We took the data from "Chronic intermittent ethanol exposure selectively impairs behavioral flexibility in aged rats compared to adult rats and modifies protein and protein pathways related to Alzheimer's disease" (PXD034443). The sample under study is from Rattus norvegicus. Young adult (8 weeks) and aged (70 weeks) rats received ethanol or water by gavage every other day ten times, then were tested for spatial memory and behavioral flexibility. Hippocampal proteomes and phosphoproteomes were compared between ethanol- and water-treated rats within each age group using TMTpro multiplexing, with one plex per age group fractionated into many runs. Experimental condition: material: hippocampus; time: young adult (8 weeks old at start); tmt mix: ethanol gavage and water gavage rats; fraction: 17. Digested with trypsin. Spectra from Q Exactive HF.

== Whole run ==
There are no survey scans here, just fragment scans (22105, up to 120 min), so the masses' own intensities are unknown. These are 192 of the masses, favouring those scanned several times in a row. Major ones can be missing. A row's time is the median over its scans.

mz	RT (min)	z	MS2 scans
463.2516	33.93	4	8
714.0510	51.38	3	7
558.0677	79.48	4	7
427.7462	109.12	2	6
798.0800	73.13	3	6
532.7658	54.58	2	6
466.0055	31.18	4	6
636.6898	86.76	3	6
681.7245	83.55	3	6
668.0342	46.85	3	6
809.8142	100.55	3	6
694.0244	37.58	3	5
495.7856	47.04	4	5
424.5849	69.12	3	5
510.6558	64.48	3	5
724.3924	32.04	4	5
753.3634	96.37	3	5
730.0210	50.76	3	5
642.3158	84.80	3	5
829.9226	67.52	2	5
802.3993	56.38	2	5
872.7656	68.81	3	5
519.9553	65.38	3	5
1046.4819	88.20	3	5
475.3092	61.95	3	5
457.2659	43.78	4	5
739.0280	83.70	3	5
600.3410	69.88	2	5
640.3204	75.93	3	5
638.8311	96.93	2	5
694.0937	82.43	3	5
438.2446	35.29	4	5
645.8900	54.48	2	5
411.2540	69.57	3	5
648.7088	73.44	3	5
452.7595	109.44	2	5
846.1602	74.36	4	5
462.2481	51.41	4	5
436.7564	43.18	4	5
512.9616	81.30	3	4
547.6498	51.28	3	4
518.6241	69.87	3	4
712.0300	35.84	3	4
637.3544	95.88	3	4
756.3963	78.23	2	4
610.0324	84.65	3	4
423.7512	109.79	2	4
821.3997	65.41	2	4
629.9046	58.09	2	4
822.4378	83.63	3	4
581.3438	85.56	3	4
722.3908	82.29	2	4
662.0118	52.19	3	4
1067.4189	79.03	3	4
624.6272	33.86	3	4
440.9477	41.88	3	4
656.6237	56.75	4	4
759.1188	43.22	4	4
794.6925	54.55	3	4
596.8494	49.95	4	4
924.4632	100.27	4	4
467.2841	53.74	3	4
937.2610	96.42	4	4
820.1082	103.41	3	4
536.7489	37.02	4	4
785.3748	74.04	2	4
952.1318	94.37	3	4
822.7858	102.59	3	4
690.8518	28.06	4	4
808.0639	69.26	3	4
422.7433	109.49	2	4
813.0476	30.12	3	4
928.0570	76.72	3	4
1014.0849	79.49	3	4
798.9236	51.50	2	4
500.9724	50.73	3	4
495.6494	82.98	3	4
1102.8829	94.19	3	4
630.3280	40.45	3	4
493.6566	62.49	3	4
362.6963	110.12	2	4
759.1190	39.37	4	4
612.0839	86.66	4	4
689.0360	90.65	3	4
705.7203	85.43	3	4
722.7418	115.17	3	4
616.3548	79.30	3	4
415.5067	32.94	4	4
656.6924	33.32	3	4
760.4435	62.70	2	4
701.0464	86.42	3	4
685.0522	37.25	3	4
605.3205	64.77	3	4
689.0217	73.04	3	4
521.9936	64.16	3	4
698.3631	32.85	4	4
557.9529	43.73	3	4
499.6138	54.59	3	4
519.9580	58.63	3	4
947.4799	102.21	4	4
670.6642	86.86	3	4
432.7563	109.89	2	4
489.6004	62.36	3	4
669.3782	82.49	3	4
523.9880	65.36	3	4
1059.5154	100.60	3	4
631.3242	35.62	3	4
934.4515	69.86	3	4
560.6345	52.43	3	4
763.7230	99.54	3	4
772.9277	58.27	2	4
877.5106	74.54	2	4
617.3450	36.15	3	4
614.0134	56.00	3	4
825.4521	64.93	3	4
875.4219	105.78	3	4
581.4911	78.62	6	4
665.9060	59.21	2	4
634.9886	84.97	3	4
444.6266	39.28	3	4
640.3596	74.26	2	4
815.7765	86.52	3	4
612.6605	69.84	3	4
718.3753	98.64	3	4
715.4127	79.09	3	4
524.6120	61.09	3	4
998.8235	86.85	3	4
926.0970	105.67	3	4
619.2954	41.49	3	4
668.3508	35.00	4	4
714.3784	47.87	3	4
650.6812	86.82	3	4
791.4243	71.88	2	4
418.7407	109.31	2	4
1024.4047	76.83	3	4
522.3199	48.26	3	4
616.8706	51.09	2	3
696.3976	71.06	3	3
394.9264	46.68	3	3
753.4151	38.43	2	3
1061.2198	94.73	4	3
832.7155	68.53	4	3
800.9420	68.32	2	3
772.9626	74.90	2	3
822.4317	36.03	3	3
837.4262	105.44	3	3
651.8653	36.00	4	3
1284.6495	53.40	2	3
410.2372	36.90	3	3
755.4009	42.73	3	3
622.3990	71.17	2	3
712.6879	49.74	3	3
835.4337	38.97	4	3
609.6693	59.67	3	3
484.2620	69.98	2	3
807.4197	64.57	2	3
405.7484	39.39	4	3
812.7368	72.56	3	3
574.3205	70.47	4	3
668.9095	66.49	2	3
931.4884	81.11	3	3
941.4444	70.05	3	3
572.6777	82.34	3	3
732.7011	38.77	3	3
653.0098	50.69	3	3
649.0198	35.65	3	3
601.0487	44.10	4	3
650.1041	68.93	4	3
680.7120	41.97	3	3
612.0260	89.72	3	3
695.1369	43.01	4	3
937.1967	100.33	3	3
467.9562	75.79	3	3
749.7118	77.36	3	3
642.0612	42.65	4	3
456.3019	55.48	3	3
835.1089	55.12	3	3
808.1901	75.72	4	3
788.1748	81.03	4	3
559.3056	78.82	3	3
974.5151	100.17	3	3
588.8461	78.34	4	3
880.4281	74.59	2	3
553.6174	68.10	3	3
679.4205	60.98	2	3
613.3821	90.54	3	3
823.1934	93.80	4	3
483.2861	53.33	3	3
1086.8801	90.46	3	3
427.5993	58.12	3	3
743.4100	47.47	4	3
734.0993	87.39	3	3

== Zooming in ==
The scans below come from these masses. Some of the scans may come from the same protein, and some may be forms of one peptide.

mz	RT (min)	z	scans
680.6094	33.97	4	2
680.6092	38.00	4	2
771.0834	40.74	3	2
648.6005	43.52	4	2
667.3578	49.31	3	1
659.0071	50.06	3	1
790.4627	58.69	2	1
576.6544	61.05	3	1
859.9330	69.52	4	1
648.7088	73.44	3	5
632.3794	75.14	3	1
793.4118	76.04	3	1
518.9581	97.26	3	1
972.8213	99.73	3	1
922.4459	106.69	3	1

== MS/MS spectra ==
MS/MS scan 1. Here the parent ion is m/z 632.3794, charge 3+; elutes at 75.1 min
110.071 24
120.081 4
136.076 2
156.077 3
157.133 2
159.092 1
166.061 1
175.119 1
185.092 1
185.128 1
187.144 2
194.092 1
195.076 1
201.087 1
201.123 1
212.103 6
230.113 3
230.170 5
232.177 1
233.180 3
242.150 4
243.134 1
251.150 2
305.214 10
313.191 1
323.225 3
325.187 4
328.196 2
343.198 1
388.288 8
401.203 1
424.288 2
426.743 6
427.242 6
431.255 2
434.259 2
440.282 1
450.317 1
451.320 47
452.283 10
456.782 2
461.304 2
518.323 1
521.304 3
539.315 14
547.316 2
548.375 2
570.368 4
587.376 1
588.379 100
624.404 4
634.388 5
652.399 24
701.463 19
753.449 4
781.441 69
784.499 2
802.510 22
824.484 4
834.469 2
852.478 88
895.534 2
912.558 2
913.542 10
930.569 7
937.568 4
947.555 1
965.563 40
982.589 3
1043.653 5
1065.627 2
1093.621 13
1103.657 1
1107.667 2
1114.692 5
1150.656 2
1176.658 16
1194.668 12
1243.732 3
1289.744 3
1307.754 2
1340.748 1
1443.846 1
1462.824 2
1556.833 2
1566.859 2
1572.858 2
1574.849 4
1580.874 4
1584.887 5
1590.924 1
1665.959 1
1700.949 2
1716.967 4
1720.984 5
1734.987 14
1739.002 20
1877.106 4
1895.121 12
Interpreted peaks: 110.071 [immonium H]; 120.081 [immonium F]; 157.133 [AL-CO internal]; 185.128 [AL internal]; 201.087 [EA internal]; 201.123 [SL internal]; 212.103 [QT-H2O internal]; 230.113 [QT internal]; 242.150 [LQ internal]; 243.134 [LE internal]; 251.150 [IH internal]; 305.214 [whole tag]; 325.187 [LQT-H2O internal]; 343.198 [LQT internal]; 401.203 [SLEA internal]; 424.288 [a1]; 451.320 [y1]; 452.283 [b1]; 456.782 [y5-H2O^2]; 521.304 [b2-H2O]; 539.315 [b2]; 570.368 [y2-H2O]; 588.379 [y2]; 624.404 [a3]; 634.388 [b3-H2O]; 652.399 [b3]; 701.463 [y3]; 753.449 [a4]; 781.441 [b4]; 784.499 [y4-H2O]; 802.510 [y4]; 824.484 [a5]; 834.469 [b5-H2O]; 852.478 [b5]; 912.558 [y5-H2O]; 913.542 [y5-NH3]; 930.569 [y5]; 937.568 [a6]; 947.555 [b6-H2O]; 965.563 [b6]; 1043.653 [y6]; 1065.627 [a7]; 1093.621 [b7]; 1114.692 [y7]; 1176.658 [b8-H2O]; 1194.668 [b8]; 1243.732 [y8]; 1289.744 [b9-H2O]; 1307.754 [b9]; 1443.846 [y10]; 1895.121 [p]
Putative peptide: (+304.21)-FSLEALQTIHK(+304.21) (0.99)

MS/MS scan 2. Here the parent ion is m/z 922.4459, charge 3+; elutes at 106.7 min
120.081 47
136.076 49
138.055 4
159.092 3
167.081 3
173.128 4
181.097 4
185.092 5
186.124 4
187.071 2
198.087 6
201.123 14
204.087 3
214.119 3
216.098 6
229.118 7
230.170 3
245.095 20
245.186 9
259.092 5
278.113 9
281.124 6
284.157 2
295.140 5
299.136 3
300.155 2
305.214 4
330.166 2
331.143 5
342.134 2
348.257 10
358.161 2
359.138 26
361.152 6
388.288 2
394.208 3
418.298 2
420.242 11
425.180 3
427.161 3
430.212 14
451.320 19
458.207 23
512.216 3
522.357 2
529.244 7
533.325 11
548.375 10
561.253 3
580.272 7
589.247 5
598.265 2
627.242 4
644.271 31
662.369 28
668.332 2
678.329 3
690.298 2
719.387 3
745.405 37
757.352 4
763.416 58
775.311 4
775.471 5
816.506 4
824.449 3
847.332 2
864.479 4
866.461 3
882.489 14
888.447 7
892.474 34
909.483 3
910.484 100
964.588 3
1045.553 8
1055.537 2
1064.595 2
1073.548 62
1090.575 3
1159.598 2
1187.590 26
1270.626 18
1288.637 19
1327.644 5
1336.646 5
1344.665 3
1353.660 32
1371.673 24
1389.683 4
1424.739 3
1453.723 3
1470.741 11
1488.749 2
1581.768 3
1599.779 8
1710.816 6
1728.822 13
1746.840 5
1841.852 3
Interpreted peaks: 120.081 [immonium F]; 136.076 [immonium Y]; 173.128 [TV-CO internal]; 186.124 [NV-CO internal]; 187.071 [AD internal]; 198.087 [NT-H2O internal]; 201.123 [TV internal]; 214.119 [NV internal]; 216.098 [NT internal]; 229.118 [VE internal]; 245.095 [PM(+15.99) internal]; 245.186 [y2]; 259.092 [EE internal]; 278.113 [YN internal]; 300.155 [ADL internal]; 305.214 [whole tag]; 330.166 [TVE internal]; 358.161 [VEE internal]; 359.138 [PM(+15.99)N internal]; 361.152 [M(+15.99)NV internal]; 420.242 [b1]; 425.180 [FYN internal]; 458.207 [PM(+15.99)NV internal]; 529.244 [PM(+15.99)NVA internal]; 533.325 [b2]; 644.271 [PM(+15.99)NVAD internal]; 662.369 [b3]; 745.405 [b4-H2O]; 763.416 [b4]; 824.449 [y8-CH4SO]; 882.489 [a5]; 888.447 [y8]; 892.474 [b5-H2O]; 910.484 [b5]; 1045.553 [a6]; 1055.537 [b6-H2O]; 1073.548 [b6]; 1159.598 [a7]; 1187.590 [b7]; 1270.626 [b8-H2O]; 1288.637 [b8]; 1371.673 [b9-H2O]; 1389.683 [b9]; 1470.741 [b10-H2O]; 1488.749 [b10]; 1599.779 [b11-H2O]; 1728.822 [b12-H2O]; 1746.840 [b12]
Putative peptide: (+304.21)-DIETFYNTTVEEMPM(+15.99)NVADLI (0.95); alternatively (+304.21)-DIETFYNTTVEEM(+15.99)PMNVADLI (0.05)

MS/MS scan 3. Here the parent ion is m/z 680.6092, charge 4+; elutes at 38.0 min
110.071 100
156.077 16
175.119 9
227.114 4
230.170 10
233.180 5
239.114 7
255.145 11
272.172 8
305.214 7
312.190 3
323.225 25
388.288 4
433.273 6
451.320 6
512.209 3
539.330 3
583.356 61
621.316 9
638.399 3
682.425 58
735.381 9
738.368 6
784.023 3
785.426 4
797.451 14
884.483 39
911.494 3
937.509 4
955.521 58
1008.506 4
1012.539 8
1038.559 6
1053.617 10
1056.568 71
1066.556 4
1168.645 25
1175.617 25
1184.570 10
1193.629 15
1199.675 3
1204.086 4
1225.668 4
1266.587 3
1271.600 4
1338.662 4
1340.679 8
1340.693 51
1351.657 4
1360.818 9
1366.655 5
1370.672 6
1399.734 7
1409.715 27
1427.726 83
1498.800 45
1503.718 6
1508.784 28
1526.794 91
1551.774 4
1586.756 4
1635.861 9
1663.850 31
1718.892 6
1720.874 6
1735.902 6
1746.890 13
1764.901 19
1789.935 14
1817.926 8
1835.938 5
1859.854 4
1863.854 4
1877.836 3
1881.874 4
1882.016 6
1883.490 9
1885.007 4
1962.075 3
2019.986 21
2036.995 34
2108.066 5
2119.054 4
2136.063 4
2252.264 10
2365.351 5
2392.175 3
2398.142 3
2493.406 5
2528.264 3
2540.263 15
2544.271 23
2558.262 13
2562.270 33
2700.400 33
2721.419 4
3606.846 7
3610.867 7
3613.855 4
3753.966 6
Interpreted peaks: 110.071 [immonium H]; 175.119 [y1]; 239.114 [HT internal]; 255.145 [y2-NH3]; 272.172 [y2]; 305.214 [whole tag]; 312.190 [PLT internal]; 583.356 [y5]; 621.316 [b3]; 682.425 [y6]; 797.451 [y7]; 884.483 [y8]; 937.509 [y9-H2O]; 955.521 [y9]; 1038.559 [y10-H2O]; 1053.617 [b4]; 1056.568 [y10]; 1168.645 [b5]; 1175.617 [y11-H2O]; 1193.629 [y11]; 1225.668 [b6]; 1340.693 [b7]; 1399.734 [a8]; 1409.715 [b8-H2O]; 1427.726 [b8]; 1498.800 [a9]; 1508.784 [b9-H2O]; 1526.794 [b9]; 1551.774 [y15]; 1635.861 [a10]; 1663.850 [b10]; 1746.890 [b11-H2O]; 1764.901 [b11]; 1817.926 [b12-H2O]; 1835.938 [b12]; 2019.986 [b14-H2O]; 2119.054 [b15-H2O]; 2528.264 [b19-NH3]
Putative peptide: (+304.21)-SNDK(+304.21)DGDSVHTASDVPLTPR (0.99)

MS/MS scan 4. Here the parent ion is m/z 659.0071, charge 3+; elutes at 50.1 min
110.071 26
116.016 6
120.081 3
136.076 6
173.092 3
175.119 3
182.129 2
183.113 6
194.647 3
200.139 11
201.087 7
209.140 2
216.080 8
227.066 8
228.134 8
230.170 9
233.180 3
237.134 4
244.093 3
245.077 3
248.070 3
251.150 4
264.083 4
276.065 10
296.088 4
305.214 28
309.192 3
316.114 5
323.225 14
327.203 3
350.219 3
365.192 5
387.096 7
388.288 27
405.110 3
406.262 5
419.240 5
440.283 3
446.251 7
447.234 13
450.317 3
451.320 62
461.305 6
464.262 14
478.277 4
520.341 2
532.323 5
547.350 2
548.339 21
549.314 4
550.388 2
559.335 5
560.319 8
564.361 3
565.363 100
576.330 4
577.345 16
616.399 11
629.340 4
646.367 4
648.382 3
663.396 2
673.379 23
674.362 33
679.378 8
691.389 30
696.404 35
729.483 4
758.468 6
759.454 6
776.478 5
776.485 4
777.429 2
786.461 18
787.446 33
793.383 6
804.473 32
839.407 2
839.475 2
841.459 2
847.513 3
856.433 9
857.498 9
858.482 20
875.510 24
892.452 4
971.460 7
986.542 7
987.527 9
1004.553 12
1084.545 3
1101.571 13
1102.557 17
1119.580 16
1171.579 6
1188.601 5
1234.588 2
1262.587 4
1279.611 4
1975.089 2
Interpreted peaks: 110.071 [immonium H]; 173.092 [AE-CO internal]; 200.139 [a2]; 201.087 [AE internal]; 209.140 [VH-CO internal]; 227.066 [ED-H2O internal]; 228.134 [b2]; 237.134 [VH internal]; 245.077 [ED internal]; 248.070 [DC(+57.02)-CO internal]; 251.150 [HL internal]; 276.065 [DC(+57.02) internal]; 305.214 [whole tag]; 309.192 [b3-H2O]; 316.114 [AED internal]; 327.203 [b3]; 350.219 [VHL internal]; 365.192 [HLN internal]; 387.096 [EDC(+57.02)-H2O internal]; 405.110 [EDC(+57.02) internal]; 446.251 [b4-H2O]; 447.234 [b4-NH3]; 451.320 [y1]; 464.262 [b4]; 478.277 [HLNL internal]; 547.350 [y2-H2O]; 548.339 [y2-NH3]; 559.335 [b5-H2O]; 560.319 [b5-NH3]; 565.363 [y2]; 577.345 [b5]; 663.396 [a6]; 673.379 [b6-H2O]; 674.362 [b6-NH3]; 679.378 [y3-NH3]; 691.389 [b6]; 696.404 [y3]; 776.478 [a7]; 786.461 [b7-H2O]; 787.446 [b7-NH3]; 804.473 [b7]; 839.407 [y4-NH3]; 847.513 [a8]; 856.433 [y4]; 857.498 [b8-H2O]; 858.482 [b8-NH3]; 875.510 [b8]; 971.460 [y5]; 986.542 [b9-H2O]; 987.527 [b9-NH3]; 1004.553 [b9]; 1101.571 [b10-H2O]; 1102.557 [b10-NH3]; 1119.580 [b10]; 1262.587 [b11-NH3]; 1279.611 [b11]
Putative peptide: QVVHLNLAEDC(+57.02)MNK(+304.21) (0.99)

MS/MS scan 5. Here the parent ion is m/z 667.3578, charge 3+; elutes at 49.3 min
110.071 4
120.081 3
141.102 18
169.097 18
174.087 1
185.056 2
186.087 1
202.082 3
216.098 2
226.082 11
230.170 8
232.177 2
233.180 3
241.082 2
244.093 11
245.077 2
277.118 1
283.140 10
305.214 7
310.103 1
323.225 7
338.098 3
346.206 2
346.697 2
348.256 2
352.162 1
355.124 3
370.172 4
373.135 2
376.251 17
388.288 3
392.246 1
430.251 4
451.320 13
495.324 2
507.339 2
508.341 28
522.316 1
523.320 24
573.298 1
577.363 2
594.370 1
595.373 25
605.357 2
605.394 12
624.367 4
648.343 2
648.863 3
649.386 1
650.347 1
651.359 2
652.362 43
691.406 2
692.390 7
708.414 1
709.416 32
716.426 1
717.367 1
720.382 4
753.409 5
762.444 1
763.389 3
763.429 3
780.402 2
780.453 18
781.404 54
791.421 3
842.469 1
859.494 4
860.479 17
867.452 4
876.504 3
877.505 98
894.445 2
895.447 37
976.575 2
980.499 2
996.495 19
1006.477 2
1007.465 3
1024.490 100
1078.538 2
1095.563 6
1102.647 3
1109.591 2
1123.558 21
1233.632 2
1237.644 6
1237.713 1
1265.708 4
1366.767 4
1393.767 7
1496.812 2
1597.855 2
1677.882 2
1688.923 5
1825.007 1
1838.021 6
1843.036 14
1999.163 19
Interpreted peaks: 120.081 [immonium F]; 141.102 [PA-CO internal]; 169.097 [PA internal]; 174.087 [NS-CO internal]; 186.087 [AN internal]; 202.082 [NS internal]; 216.098 [EN-CO internal]; 226.082 [EN-H2O internal]; 244.093 [EN internal]; 277.118 [FE internal]; 283.140 [PAN internal]; 305.214 [whole tag]; 346.206 [y4-H2O^2]; 346.697 [y4-NH3^2]; 348.256 [a1]; 355.124 [EEN-H2O internal]; 370.172 [PANS internal]; 373.135 [EEN internal]; 376.251 [b1]; 430.251 [y6-H2O^2]; 451.320 [y1]; 495.324 [a2]; 508.341 [y2]; 523.320 [b2]; 577.363 [y3-H2O]; 595.373 [y3]; 624.367 [a3]; 652.362 [b3]; 691.406 [y4-H2O]; 692.390 [y4-NH3]; 709.416 [y4]; 753.409 [a4]; 762.444 [y5-H2O]; 763.389 [b4-H2O]; 763.429 [y5-NH3]; 780.453 [y5]; 781.404 [b4]; 859.494 [y6-H2O]; 860.479 [y6-NH3]; 867.452 [a5]; 877.505 [y6]; 895.447 [b5]; 976.575 [y7]; 996.495 [a6]; 1006.477 [b6-H2O]; 1007.465 [b6-NH3]; 1024.490 [b6]; 1095.563 [a7]; 1123.558 [b7]
Putative peptide: (+304.21)-AFEENEVPANSGK(+304.21) (0.99)

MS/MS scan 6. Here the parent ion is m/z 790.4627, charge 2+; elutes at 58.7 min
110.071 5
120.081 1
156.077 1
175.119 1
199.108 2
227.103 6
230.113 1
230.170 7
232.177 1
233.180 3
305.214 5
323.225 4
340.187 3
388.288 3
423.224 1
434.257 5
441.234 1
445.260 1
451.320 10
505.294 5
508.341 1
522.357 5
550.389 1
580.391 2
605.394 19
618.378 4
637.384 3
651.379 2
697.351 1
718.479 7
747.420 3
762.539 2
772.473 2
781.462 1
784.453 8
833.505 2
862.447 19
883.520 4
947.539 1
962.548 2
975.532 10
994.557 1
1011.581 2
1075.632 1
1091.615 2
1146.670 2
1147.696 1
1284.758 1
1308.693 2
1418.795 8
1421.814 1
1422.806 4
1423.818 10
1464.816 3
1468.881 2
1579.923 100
Interpreted peaks: 305.214 [whole tag]; 434.257 [b1]; 451.320 [y1]; 505.294 [b2]; 508.341 [y2]; 605.394 [y3]; 618.378 [b3]; 718.479 [y4]; 747.420 [b4]; 781.462 [p-H2O^2]; 833.505 [y5]; 862.447 [b5]; 947.539 [a6]; 962.548 [y6]; 975.532 [b6]; 1075.632 [y7]; 1146.670 [y8]; 1579.923 [p]
Putative peptide: (+304.21)-EAIEDLPGK(+304.21) (0.99)

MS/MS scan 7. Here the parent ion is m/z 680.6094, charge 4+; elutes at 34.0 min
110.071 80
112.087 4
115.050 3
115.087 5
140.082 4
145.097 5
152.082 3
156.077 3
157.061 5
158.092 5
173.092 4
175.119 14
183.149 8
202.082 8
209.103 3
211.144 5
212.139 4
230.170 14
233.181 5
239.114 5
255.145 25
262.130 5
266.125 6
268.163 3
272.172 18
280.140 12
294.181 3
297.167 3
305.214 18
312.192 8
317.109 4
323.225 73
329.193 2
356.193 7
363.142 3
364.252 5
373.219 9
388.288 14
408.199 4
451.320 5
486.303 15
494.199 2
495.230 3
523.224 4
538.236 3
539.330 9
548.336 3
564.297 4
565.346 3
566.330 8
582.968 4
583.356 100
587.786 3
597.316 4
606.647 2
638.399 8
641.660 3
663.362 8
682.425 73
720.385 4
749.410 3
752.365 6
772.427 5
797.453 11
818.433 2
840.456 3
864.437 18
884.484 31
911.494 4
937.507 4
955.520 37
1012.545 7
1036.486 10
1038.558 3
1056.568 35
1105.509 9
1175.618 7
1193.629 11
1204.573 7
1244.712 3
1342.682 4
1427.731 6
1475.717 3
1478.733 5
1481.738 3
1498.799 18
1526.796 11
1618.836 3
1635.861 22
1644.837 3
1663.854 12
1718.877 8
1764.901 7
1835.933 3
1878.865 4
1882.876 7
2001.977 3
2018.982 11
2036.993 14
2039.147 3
Same precursor as scan 3, but 4 min earlier. Shared peaks include that scan's y2, y5, y6, y7, y8, y9, y10 and y11.
Interpreted peaks: 110.071 [immonium H]; 112.087 [immonium R-NH3]; 145.097 [TA-CO internal]; 158.092 [y1-NH3]; 173.092 [TA internal]; 175.119 [y1]; 183.149 [PL-CO internal]; 211.144 [PL internal]; 239.114 [HT internal]; 255.145 [y2-NH3]; 272.172 [y2]; 294.181 [PLT-H2O internal]; 305.214 [whole tag]; 312.192 [PLT internal]; 356.193 [y3-NH3]; 364.252 [a1]; 373.219 [y3]; 486.303 [y4]; 548.336 [DK(+304.21) internal]; 565.346 [y5-H2O]; 566.330 [y5-NH3]; 583.356 [y5]; 597.316 [y11^2]; 641.660 [b13^3]; 663.362 [DK(+304.21)D internal]; 682.425 [y6]; 720.385 [DK(+304.21)DG internal]; 797.453 [y7]; 884.484 [y8]; 937.507 [y9-H2O]; 955.520 [y9]; 1038.558 [y10-H2O]; 1056.568 [y10]; 1175.618 [y11-H2O]; 1193.629 [y11]; 1427.731 [b8]; 1498.799 [a9]; 1526.796 [b9]; 1635.861 [a10]; 1663.854 [b10]; 1764.901 [b11]; 1835.933 [b12]
Putative peptide: (+304.21)-SNDK(+304.21)DGDSVHTASDVPLTPR (0.99)

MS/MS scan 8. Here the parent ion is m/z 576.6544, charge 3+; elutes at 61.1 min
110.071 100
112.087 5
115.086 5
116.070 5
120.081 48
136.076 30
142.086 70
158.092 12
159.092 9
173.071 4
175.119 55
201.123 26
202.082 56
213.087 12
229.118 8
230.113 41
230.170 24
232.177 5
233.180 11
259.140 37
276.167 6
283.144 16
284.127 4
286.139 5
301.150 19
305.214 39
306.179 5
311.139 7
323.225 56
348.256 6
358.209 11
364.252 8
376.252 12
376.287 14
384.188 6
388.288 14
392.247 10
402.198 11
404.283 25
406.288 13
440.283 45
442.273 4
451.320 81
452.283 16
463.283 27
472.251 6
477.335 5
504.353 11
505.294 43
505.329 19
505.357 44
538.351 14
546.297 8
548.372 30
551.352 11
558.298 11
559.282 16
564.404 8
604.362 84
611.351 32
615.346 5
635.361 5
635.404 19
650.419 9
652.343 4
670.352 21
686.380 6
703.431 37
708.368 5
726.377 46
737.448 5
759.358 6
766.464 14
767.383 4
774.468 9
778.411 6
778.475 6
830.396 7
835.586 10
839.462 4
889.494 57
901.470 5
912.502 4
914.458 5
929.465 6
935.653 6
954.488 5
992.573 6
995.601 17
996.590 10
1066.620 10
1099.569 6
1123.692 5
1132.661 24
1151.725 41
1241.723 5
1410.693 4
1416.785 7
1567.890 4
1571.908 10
Interpreted peaks: 286.139 [VAD internal]; 305.214 [whole tag]; 306.179 [y2^2]; 348.256 [a1]; 376.252 [b1]; 451.320 [y1]; 505.294 [b2]; 604.362 [b3]; 611.351 [y2]; 703.431 [b4]; 708.368 [y3-H2O]; 726.377 [y3]; 774.468 [b5]; 839.462 [y4]; 889.494 [b6]; 954.488 [y5]
Putative peptide: (+304.21)-AEVVADIDC(+57.02)K(+304.21) (0.99)

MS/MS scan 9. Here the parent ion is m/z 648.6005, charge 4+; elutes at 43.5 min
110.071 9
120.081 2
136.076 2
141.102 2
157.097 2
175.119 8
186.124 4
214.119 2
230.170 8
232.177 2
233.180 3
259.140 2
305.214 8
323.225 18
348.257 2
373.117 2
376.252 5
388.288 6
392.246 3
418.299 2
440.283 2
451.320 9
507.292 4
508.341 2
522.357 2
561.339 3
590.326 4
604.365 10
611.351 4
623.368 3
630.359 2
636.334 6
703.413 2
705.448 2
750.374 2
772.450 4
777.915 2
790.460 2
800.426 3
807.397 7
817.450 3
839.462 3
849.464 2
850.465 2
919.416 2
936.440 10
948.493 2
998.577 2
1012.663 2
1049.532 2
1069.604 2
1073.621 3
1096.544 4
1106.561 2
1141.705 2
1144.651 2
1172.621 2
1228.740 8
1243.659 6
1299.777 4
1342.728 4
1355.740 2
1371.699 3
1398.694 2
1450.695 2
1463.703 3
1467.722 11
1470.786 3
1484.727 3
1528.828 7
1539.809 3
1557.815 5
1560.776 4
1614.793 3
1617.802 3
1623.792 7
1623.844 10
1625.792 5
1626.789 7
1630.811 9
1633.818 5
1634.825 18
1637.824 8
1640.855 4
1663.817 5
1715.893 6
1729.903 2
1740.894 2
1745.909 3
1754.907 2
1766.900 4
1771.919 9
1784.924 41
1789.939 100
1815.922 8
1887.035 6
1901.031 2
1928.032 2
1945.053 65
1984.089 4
Interpreted peaks: 305.214 [whole tag]; 348.257 [a1]; 376.252 [b1]; 451.320 [y1]; 507.292 [b2]; 636.334 [b3]; 750.374 [b4]; 807.397 [b5]; 919.416 [b6-NH3]; 936.440 [b6]; 1012.663 [y3]; 1049.532 [b7]; 1141.705 [y4]; 1228.740 [y5]; 1299.777 [y6]
Putative peptide: (+304.21)-AMENGEIDQASEEK(+304.21)K(+304.21) (0.90)

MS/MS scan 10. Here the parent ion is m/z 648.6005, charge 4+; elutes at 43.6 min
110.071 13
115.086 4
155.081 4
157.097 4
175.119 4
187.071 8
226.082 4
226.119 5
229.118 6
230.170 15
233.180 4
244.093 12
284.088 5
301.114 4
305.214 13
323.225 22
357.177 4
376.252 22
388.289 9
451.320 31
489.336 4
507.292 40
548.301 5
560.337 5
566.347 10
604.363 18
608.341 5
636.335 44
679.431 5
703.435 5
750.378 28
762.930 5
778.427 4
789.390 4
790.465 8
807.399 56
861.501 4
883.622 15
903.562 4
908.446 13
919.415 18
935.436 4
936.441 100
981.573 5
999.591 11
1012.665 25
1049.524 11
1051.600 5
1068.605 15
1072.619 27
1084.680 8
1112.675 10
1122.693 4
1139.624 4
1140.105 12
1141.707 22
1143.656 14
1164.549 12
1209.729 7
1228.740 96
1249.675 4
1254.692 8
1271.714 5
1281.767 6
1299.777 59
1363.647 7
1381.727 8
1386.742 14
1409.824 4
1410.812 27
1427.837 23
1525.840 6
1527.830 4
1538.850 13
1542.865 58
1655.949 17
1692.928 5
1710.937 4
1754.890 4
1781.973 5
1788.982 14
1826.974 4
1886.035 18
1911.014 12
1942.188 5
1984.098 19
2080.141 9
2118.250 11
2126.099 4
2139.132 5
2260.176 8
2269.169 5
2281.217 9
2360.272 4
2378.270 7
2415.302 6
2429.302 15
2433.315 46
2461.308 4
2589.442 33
The same precursor as scan 9 and at about the same time. The peaks in common include scan 9's b5, b6, b7, y1, y3, y4, y5 and y6.
Interpreted peaks: 187.071 [GE internal]; 226.082 [EN-H2O internal]; 229.118 [ID internal]; 244.093 [EN internal]; 301.114 [ENG internal]; 305.214 [whole tag]; 357.177 [IDQ internal]; 376.252 [b1]; 451.320 [y1]; 507.292 [b2]; 608.341 [a3]; 636.335 [b3]; 750.378 [b4]; 762.930 [y8-H2O^2]; 778.427 [SEEK(+304.21) internal]; 789.390 [b5-H2O]; 807.399 [b5]; 883.622 [y2]; 908.446 [a6]; 919.415 [b6-NH3]; 936.441 [b6]; 1012.665 [y3]; 1049.524 [b7]; 1141.707 [y4]; 1164.549 [b8]; 1228.740 [y5]; 1281.767 [y6-H2O]; 1299.777 [y6]; 1363.647 [b10]; 1409.824 [y7-H2O]; 1410.812 [y7-NH3]; 1427.837 [y7]; 1525.840 [y8-NH3]; 1542.865 [y8]; 1655.949 [y9]
Putative peptide: (+304.21)-AMENGEIDQASEEK(+304.21)K(+304.21) (0.99)

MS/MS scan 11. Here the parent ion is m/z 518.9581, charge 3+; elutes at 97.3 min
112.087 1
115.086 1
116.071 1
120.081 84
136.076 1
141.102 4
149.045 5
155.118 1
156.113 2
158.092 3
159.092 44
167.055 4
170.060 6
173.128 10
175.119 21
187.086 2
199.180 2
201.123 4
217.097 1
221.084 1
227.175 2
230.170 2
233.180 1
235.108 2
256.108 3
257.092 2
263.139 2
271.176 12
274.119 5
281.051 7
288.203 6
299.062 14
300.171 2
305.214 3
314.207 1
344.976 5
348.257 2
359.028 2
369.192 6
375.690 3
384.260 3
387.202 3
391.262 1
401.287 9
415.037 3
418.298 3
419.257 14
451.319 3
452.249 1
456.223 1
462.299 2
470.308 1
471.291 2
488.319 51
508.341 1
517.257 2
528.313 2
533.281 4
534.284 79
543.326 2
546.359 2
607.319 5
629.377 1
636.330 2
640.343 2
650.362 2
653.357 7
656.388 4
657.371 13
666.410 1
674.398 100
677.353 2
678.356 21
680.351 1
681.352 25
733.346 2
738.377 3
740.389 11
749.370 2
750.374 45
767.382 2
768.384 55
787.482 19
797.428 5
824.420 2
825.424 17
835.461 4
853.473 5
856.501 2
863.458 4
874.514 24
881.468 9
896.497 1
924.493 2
Interpreted peaks: 112.087 [immonium R-NH3]; 120.081 [immonium F]; 158.092 [y1-NH3]; 159.092 [immonium W]; 173.128 [SI-CO internal]; 175.119 [y1]; 199.180 [IL-CO internal]; 201.123 [SI internal]; 217.097 [FS-H2O internal]; 227.175 [IL internal]; 235.108 [FS internal]; 256.108 [WS-H2O internal]; 271.176 [y2-NH3]; 274.119 [WS internal]; 288.203 [y2]; 300.171 [IW internal]; 305.214 [whole tag]; 314.207 [SIL internal]; 369.192 [SIW-H2O internal]; 384.260 [y3-NH3]; 387.202 [SIW internal]; 391.262 [a1]; 401.287 [y3]; 419.257 [b1]; 470.308 [y4-H2O]; 471.291 [y4-NH3]; 488.319 [y4]; 517.257 [b2-NH3]; 534.284 [b2]; 653.357 [a3]; 656.388 [y5-H2O]; 657.371 [y5-NH3]; 674.398 [y5]; 681.352 [b3]; 740.389 [a4]; 750.374 [b4-H2O]; 768.384 [b4]; 787.482 [y6]; 853.473 [a5]; 856.501 [y7-H2O]; 863.458 [b5-H2O]; 874.514 [y7]; 881.468 [b5]
Putative peptide: (+304.21)-NDFSIWSILR (0.99)

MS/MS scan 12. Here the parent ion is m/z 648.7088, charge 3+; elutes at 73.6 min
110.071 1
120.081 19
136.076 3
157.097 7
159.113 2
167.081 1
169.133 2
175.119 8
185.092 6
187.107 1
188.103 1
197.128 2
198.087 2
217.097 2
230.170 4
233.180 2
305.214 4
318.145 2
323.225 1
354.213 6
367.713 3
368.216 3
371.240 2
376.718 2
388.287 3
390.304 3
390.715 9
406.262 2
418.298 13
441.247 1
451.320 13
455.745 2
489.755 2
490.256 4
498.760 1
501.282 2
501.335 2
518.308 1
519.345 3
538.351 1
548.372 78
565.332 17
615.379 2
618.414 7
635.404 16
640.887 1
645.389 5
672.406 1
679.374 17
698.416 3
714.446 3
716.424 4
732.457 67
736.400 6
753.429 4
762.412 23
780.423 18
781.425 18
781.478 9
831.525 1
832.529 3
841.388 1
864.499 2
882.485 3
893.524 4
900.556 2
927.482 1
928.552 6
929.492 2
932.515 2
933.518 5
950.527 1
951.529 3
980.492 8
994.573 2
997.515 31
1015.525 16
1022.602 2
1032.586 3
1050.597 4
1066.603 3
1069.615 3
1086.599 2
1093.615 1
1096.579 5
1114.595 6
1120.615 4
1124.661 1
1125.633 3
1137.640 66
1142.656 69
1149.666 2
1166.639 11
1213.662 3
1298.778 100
Interpreted peaks: 120.081 [immonium F]; 305.214 [whole tag]; 390.304 [a1]; 418.298 [b1]; 451.320 [y1]; 501.335 [b2-CH4SO]; 548.372 [y2]; 565.332 [b2]; 615.379 [b3-CH4SO]; 635.404 [y3]; 679.374 [b3]; 714.446 [y4-H2O]; 716.424 [b4-CH4SO]; 732.457 [y4]; 762.412 [b4-H2O]; 780.423 [b4]; 831.525 [y5]; 950.527 [b6-CH4SO]
Putative peptide: (+304.21)-IM(+15.99)NTFSVVPSPK(+304.21) (0.99)

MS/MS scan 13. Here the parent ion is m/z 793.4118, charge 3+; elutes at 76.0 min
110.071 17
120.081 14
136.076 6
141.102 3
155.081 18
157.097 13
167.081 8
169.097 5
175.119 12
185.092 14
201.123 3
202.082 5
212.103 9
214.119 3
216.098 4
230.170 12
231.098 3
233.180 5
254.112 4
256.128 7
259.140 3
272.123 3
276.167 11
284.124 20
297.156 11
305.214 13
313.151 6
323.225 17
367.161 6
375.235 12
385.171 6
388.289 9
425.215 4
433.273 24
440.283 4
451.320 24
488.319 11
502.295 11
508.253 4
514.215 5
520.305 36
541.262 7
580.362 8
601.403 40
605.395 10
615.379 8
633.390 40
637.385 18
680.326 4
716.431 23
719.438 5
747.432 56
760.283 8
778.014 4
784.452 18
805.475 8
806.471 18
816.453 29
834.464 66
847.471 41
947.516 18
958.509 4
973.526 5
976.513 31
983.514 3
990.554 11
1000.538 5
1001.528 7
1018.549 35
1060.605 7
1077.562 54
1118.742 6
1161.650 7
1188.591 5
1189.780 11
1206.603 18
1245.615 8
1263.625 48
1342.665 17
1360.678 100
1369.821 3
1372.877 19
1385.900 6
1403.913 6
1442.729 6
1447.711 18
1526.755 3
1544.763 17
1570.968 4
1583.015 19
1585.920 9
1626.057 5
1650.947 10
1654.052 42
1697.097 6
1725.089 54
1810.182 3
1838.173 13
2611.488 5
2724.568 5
Interpreted peaks: 155.081 [PG internal]; 157.097 [SP-CO internal]; 167.081 [SP-H2O internal]; 175.119 [y1]; 185.092 [SP internal]; 201.123 [SL internal]; 202.082 [NS internal]; 231.098 [ET internal]; 254.112 [SPS-H2O internal]; 259.140 [y2-NH3]; 272.123 [SPS internal]; 276.167 [y2]; 284.124 [PGE internal]; 305.214 [whole tag]; 375.235 [y3]; 385.171 [PGET internal]; 433.273 [b1]; 488.319 [y4]; 502.295 [b2-H2O]; 514.215 [PGETE internal]; 520.305 [b2]; 601.403 [y5]; 605.395 [a3]; 615.379 [b3-H2O]; 633.390 [b3]; 716.431 [y6]; 719.438 [a4]; 747.432 [b4]; 806.471 [a5]; 816.453 [b5-H2O]; 834.464 [b5]; 847.471 [y7]; 958.509 [y8-H2O]; 976.513 [y8]; 990.554 [a7]; 1000.538 [b7-H2O]; 1001.528 [b7-NH3]; 1018.549 [b7]; 1077.562 [y9]; 1188.591 [y10-H2O]; 1206.603 [y10]; 1245.615 [y11-H2O]; 1263.625 [y11]; 1342.665 [y12-H2O]; 1360.678 [y12]; 1447.711 [y13]; 1526.755 [y14-H2O]; 1544.763 [y14]
Putative peptide: (+304.21)-QSLNSPSPGETEMDLLVTR (0.99)

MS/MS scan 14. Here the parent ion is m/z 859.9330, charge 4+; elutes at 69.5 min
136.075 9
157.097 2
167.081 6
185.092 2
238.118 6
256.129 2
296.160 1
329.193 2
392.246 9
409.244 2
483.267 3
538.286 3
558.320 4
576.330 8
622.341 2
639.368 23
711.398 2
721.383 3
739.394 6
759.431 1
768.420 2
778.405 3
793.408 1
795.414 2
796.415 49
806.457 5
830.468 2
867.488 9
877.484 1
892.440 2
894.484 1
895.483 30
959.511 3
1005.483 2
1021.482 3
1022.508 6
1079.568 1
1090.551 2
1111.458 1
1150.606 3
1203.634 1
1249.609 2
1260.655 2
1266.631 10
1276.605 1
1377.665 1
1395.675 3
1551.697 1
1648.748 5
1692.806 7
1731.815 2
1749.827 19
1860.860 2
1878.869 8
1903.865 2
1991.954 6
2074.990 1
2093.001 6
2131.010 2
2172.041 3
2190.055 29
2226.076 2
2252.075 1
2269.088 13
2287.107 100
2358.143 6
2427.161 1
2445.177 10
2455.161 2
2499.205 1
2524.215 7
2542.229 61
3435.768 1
Interpreted peaks: 136.075 [immonium Y]; 157.097 [GV internal]; 167.081 [PS-H2O internal]; 185.092 [PS internal]; 238.118 [PSA-H2O internal]; 256.129 [PSA internal]; 296.160 [PPT internal]; 329.193 [y3]; 392.246 [b1]; 409.244 [PPTL internal]; 538.286 [PPTLE internal]; 558.320 [b3-H2O]; 576.330 [b3]; 622.341 [y6-NH3]; 639.368 [y6]; 711.398 [a4]; 721.383 [b4-H2O]; 739.394 [b4]; 768.420 [a5]; 778.405 [b5-H2O]; 793.408 [y8-H2O]; 796.415 [b5]; 867.488 [a6]; 895.483 [b6]; 1005.483 [y11-NH3]; 1022.508 [y11]; 1079.568 [b8]; 1150.606 [b9]; 1249.609 [y13-NH3]; 1266.631 [y13]; 1377.665 [y14-H2O]; 1395.675 [y14]; 1692.806 [y17]; 1731.815 [y18-H2O]; 1749.827 [y18]; 1860.860 [y19-H2O]; 1878.869 [y19]; 1991.954 [y20]; 2074.990 [y21-H2O]; 2093.001 [y21]; 2172.041 [y22-H2O]; 2190.055 [y22]; 2269.088 [y23-H2O]; 2287.107 [y23]; 2358.143 [y24]; 2427.161 [y25-H2O]; 2445.177 [y25]; 2524.215 [y26-H2O]; 2542.229 [y26]
Putative peptide: (+304.21)-SPSYGVPSAPPTLEGPAEEPFPGGGDGPRPGR (0.99)

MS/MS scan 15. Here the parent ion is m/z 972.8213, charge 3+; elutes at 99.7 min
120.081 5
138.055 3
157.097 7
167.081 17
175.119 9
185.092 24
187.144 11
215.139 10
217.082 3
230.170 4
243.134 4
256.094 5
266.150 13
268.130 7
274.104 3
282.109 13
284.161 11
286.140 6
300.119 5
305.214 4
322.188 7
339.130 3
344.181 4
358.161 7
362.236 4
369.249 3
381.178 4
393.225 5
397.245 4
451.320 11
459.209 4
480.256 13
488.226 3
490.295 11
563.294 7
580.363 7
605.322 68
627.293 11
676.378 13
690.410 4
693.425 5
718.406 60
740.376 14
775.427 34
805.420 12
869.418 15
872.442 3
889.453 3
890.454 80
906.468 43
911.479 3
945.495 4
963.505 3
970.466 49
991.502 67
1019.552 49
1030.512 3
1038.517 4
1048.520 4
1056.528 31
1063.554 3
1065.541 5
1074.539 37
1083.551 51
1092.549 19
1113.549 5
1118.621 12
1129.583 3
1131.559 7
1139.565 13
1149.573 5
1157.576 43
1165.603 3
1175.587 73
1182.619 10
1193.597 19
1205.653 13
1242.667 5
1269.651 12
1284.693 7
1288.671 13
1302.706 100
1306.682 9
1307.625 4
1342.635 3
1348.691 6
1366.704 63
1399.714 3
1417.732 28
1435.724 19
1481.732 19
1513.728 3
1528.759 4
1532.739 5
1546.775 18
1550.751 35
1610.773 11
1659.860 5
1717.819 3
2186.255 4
Interpreted peaks: 120.081 [immonium F]; 157.097 [PS-CO internal]; 167.081 [PS-H2O internal]; 175.119 [y1]; 185.092 [PS internal]; 187.144 [TL-CO internal]; 215.139 [TL internal]; 217.082 [DT internal]; 243.134 [LE internal]; 256.094 [GDT-H2O internal]; 266.150 [PSV-H2O internal]; 274.104 [GDT internal]; 282.109 [DPS-H2O internal]; 284.161 [PSV internal]; 286.140 [DLG internal]; 300.119 [DPS internal]; 305.214 [whole tag]; 322.188 [y2]; 344.181 [TLE internal]; 358.161 [LED internal]; 362.236 [b1]; 393.225 [y3]; 397.245 [PSVI internal]; 459.209 [TLED internal]; 480.256 [y4]; 490.295 [b2]; 563.294 [y5-CH4SO]; 605.322 [b3]; 627.293 [y5]; 676.378 [y6-CH4SO]; 690.410 [a4]; 718.406 [b4]; 740.376 [y6]; 775.427 [b5]; 805.420 [y7-CH4SO]; 869.418 [y7]; 872.442 [b6-H2O]; 890.454 [b6]; 906.468 [y8-CH4SO]; 963.505 [a7]; 970.466 [y8]; 991.502 [b7]; 1019.552 [y9-CH4SO]; 1065.541 [y9-H2O]; 1074.539 [b8-H2O]; 1083.551 [y9]; 1092.549 [b8]; 1118.621 [y10-CH4SO]; 1165.603 [a9]; 1175.587 [b9-H2O]; 1182.619 [y10]; 1193.597 [b9]; 1205.653 [y11-CH4SO]; 1269.651 [y11]; 1288.671 [b10-H2O]; 1302.706 [y12-CH4SO]; 1306.682 [b10]; 1348.691 [y12-H2O]; 1366.704 [y12]; 1417.732 [y13-CH4SO]; 1435.724 [b11]; 1481.732 [y13]; 1532.739 [b12-H2O]; 1546.775 [y14-CH4SO]; 1550.751 [b12]; 1610.773 [y14]; 1659.860 [y15-CH4SO]; 1717.819 [b14-NH3]
Putative peptide: (+304.21)-GQDLGDTTTLEDPSVITEIM(+15.99)SAFR (0.99)

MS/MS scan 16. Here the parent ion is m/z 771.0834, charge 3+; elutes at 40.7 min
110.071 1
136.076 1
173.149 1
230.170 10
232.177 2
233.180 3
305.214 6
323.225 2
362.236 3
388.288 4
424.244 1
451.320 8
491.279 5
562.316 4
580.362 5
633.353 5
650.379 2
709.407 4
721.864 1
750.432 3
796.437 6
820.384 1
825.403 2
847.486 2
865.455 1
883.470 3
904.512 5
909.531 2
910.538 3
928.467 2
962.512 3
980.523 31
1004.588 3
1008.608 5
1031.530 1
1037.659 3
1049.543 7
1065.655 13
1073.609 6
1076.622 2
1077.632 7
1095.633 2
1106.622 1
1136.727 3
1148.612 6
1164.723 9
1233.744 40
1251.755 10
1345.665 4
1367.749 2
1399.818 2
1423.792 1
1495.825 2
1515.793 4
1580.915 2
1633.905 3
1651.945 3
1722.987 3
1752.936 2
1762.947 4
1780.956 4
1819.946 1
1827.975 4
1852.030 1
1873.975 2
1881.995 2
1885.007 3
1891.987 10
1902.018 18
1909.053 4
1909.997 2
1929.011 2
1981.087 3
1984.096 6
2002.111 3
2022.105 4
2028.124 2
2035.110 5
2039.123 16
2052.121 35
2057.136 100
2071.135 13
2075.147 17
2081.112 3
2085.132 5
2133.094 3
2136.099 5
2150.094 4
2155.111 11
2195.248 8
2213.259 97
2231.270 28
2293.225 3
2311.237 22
Interpreted peaks: 305.214 [whole tag]; 362.236 [b1]; 451.320 [y1]; 491.279 [b2]; 562.316 [b3]; 580.362 [y2]; 633.353 [b4]; 709.407 [y3]; 796.437 [y4]; 865.455 [y5-H2O]; 883.470 [y5]; 962.512 [y6-H2O]; 980.523 [y6]; 1037.659 [a5]; 1049.543 [y7-H3PO4]; 1065.655 [b5]; 1136.727 [a6]; 1148.612 [y8-H3PO4]; 1164.723 [b6]; 1233.744 [b7-H3PO4]; 1515.793 [b9]; 1580.915 [y9-H3PO4]; 1633.905 [b11-H3PO4]; 1651.945 [y10-H3PO4]; 1722.987 [y11-H3PO4]; 1762.947 [b12-H3PO4]; 1852.030 [y12-H3PO4]; 2311.237 [p]
Putative peptide: (+304.21)-GEAAK(+304.21)VS(+79.97)PSSEEK(+304.21) (0.99)

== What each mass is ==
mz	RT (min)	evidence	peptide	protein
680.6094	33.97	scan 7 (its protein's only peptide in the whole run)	(+304.21)-SNDK(+304.21)DGDSVHTASDVPLTPR	Syt17 (rests on one peptide)
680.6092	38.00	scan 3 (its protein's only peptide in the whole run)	(+304.21)-SNDK(+304.21)DGDSVHTASDVPLTPR	Syt17 (rests on one peptide)
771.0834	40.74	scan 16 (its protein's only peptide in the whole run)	(+304.21)-GEAAK(+304.21)VS(+79.97)PSSEEK(+304.21)	Dnajb2 (rests on one peptide)
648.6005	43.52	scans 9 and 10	(+304.21)-AMENGEIDQASEEK(+304.21)K(+304.21)	Osbpl1a
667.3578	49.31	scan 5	(+304.21)-AFEENEVPANSGK(+304.21)	Osbpl1a
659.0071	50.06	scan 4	QVVHLNLAEDC(+57.02)MNK(+304.21)	Stxbp3
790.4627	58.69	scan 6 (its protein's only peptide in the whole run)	(+304.21)-EAIEDLPGK(+304.21)	Abcc4 (rests on one peptide)
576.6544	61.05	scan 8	(+304.21)-AEVVADIDC(+57.02)K(+304.21)	Osbpl1a
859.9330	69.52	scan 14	(+304.21)-SPSYGVPSAPPTLEGPAEEPFPGGGDGPRPGR	Slc25a46
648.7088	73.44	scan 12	(+304.21)-IM(+15.99)NTFSVVPSPK(+304.21)	Tubb4b (or a close relative)
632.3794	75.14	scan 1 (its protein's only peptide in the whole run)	(+304.21)-FSLEALQTIHK(+304.21)	Stim2 (rests on one peptide)
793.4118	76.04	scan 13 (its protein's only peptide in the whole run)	(+304.21)-QSLNSPSPGETEMDLLVTR	RIKEN cDNA D430041D05 gene like (A0A8I6GJS5) (rests on one peptide)
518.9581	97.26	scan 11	(+304.21)-NDFSIWSILR	Osbpl1a
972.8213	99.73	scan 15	(+304.21)-GQDLGDTTTLEDPSVITEIM(+15.99)SAFR	Acss1
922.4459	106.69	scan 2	(+304.21)-DIETFYNTTVEEMPM(+15.99)NVADLI (site uncertain)	Eif4a2

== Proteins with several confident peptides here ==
- Scans 5, 8, 9, 10 and 11: 4 peptides of Oxysterol-binding protein-related protein 1 (Osbpl1a, Q8K4M9). These scans cover residues 31-40, 499-511, 545-554 and 880-894 of its 950 residues.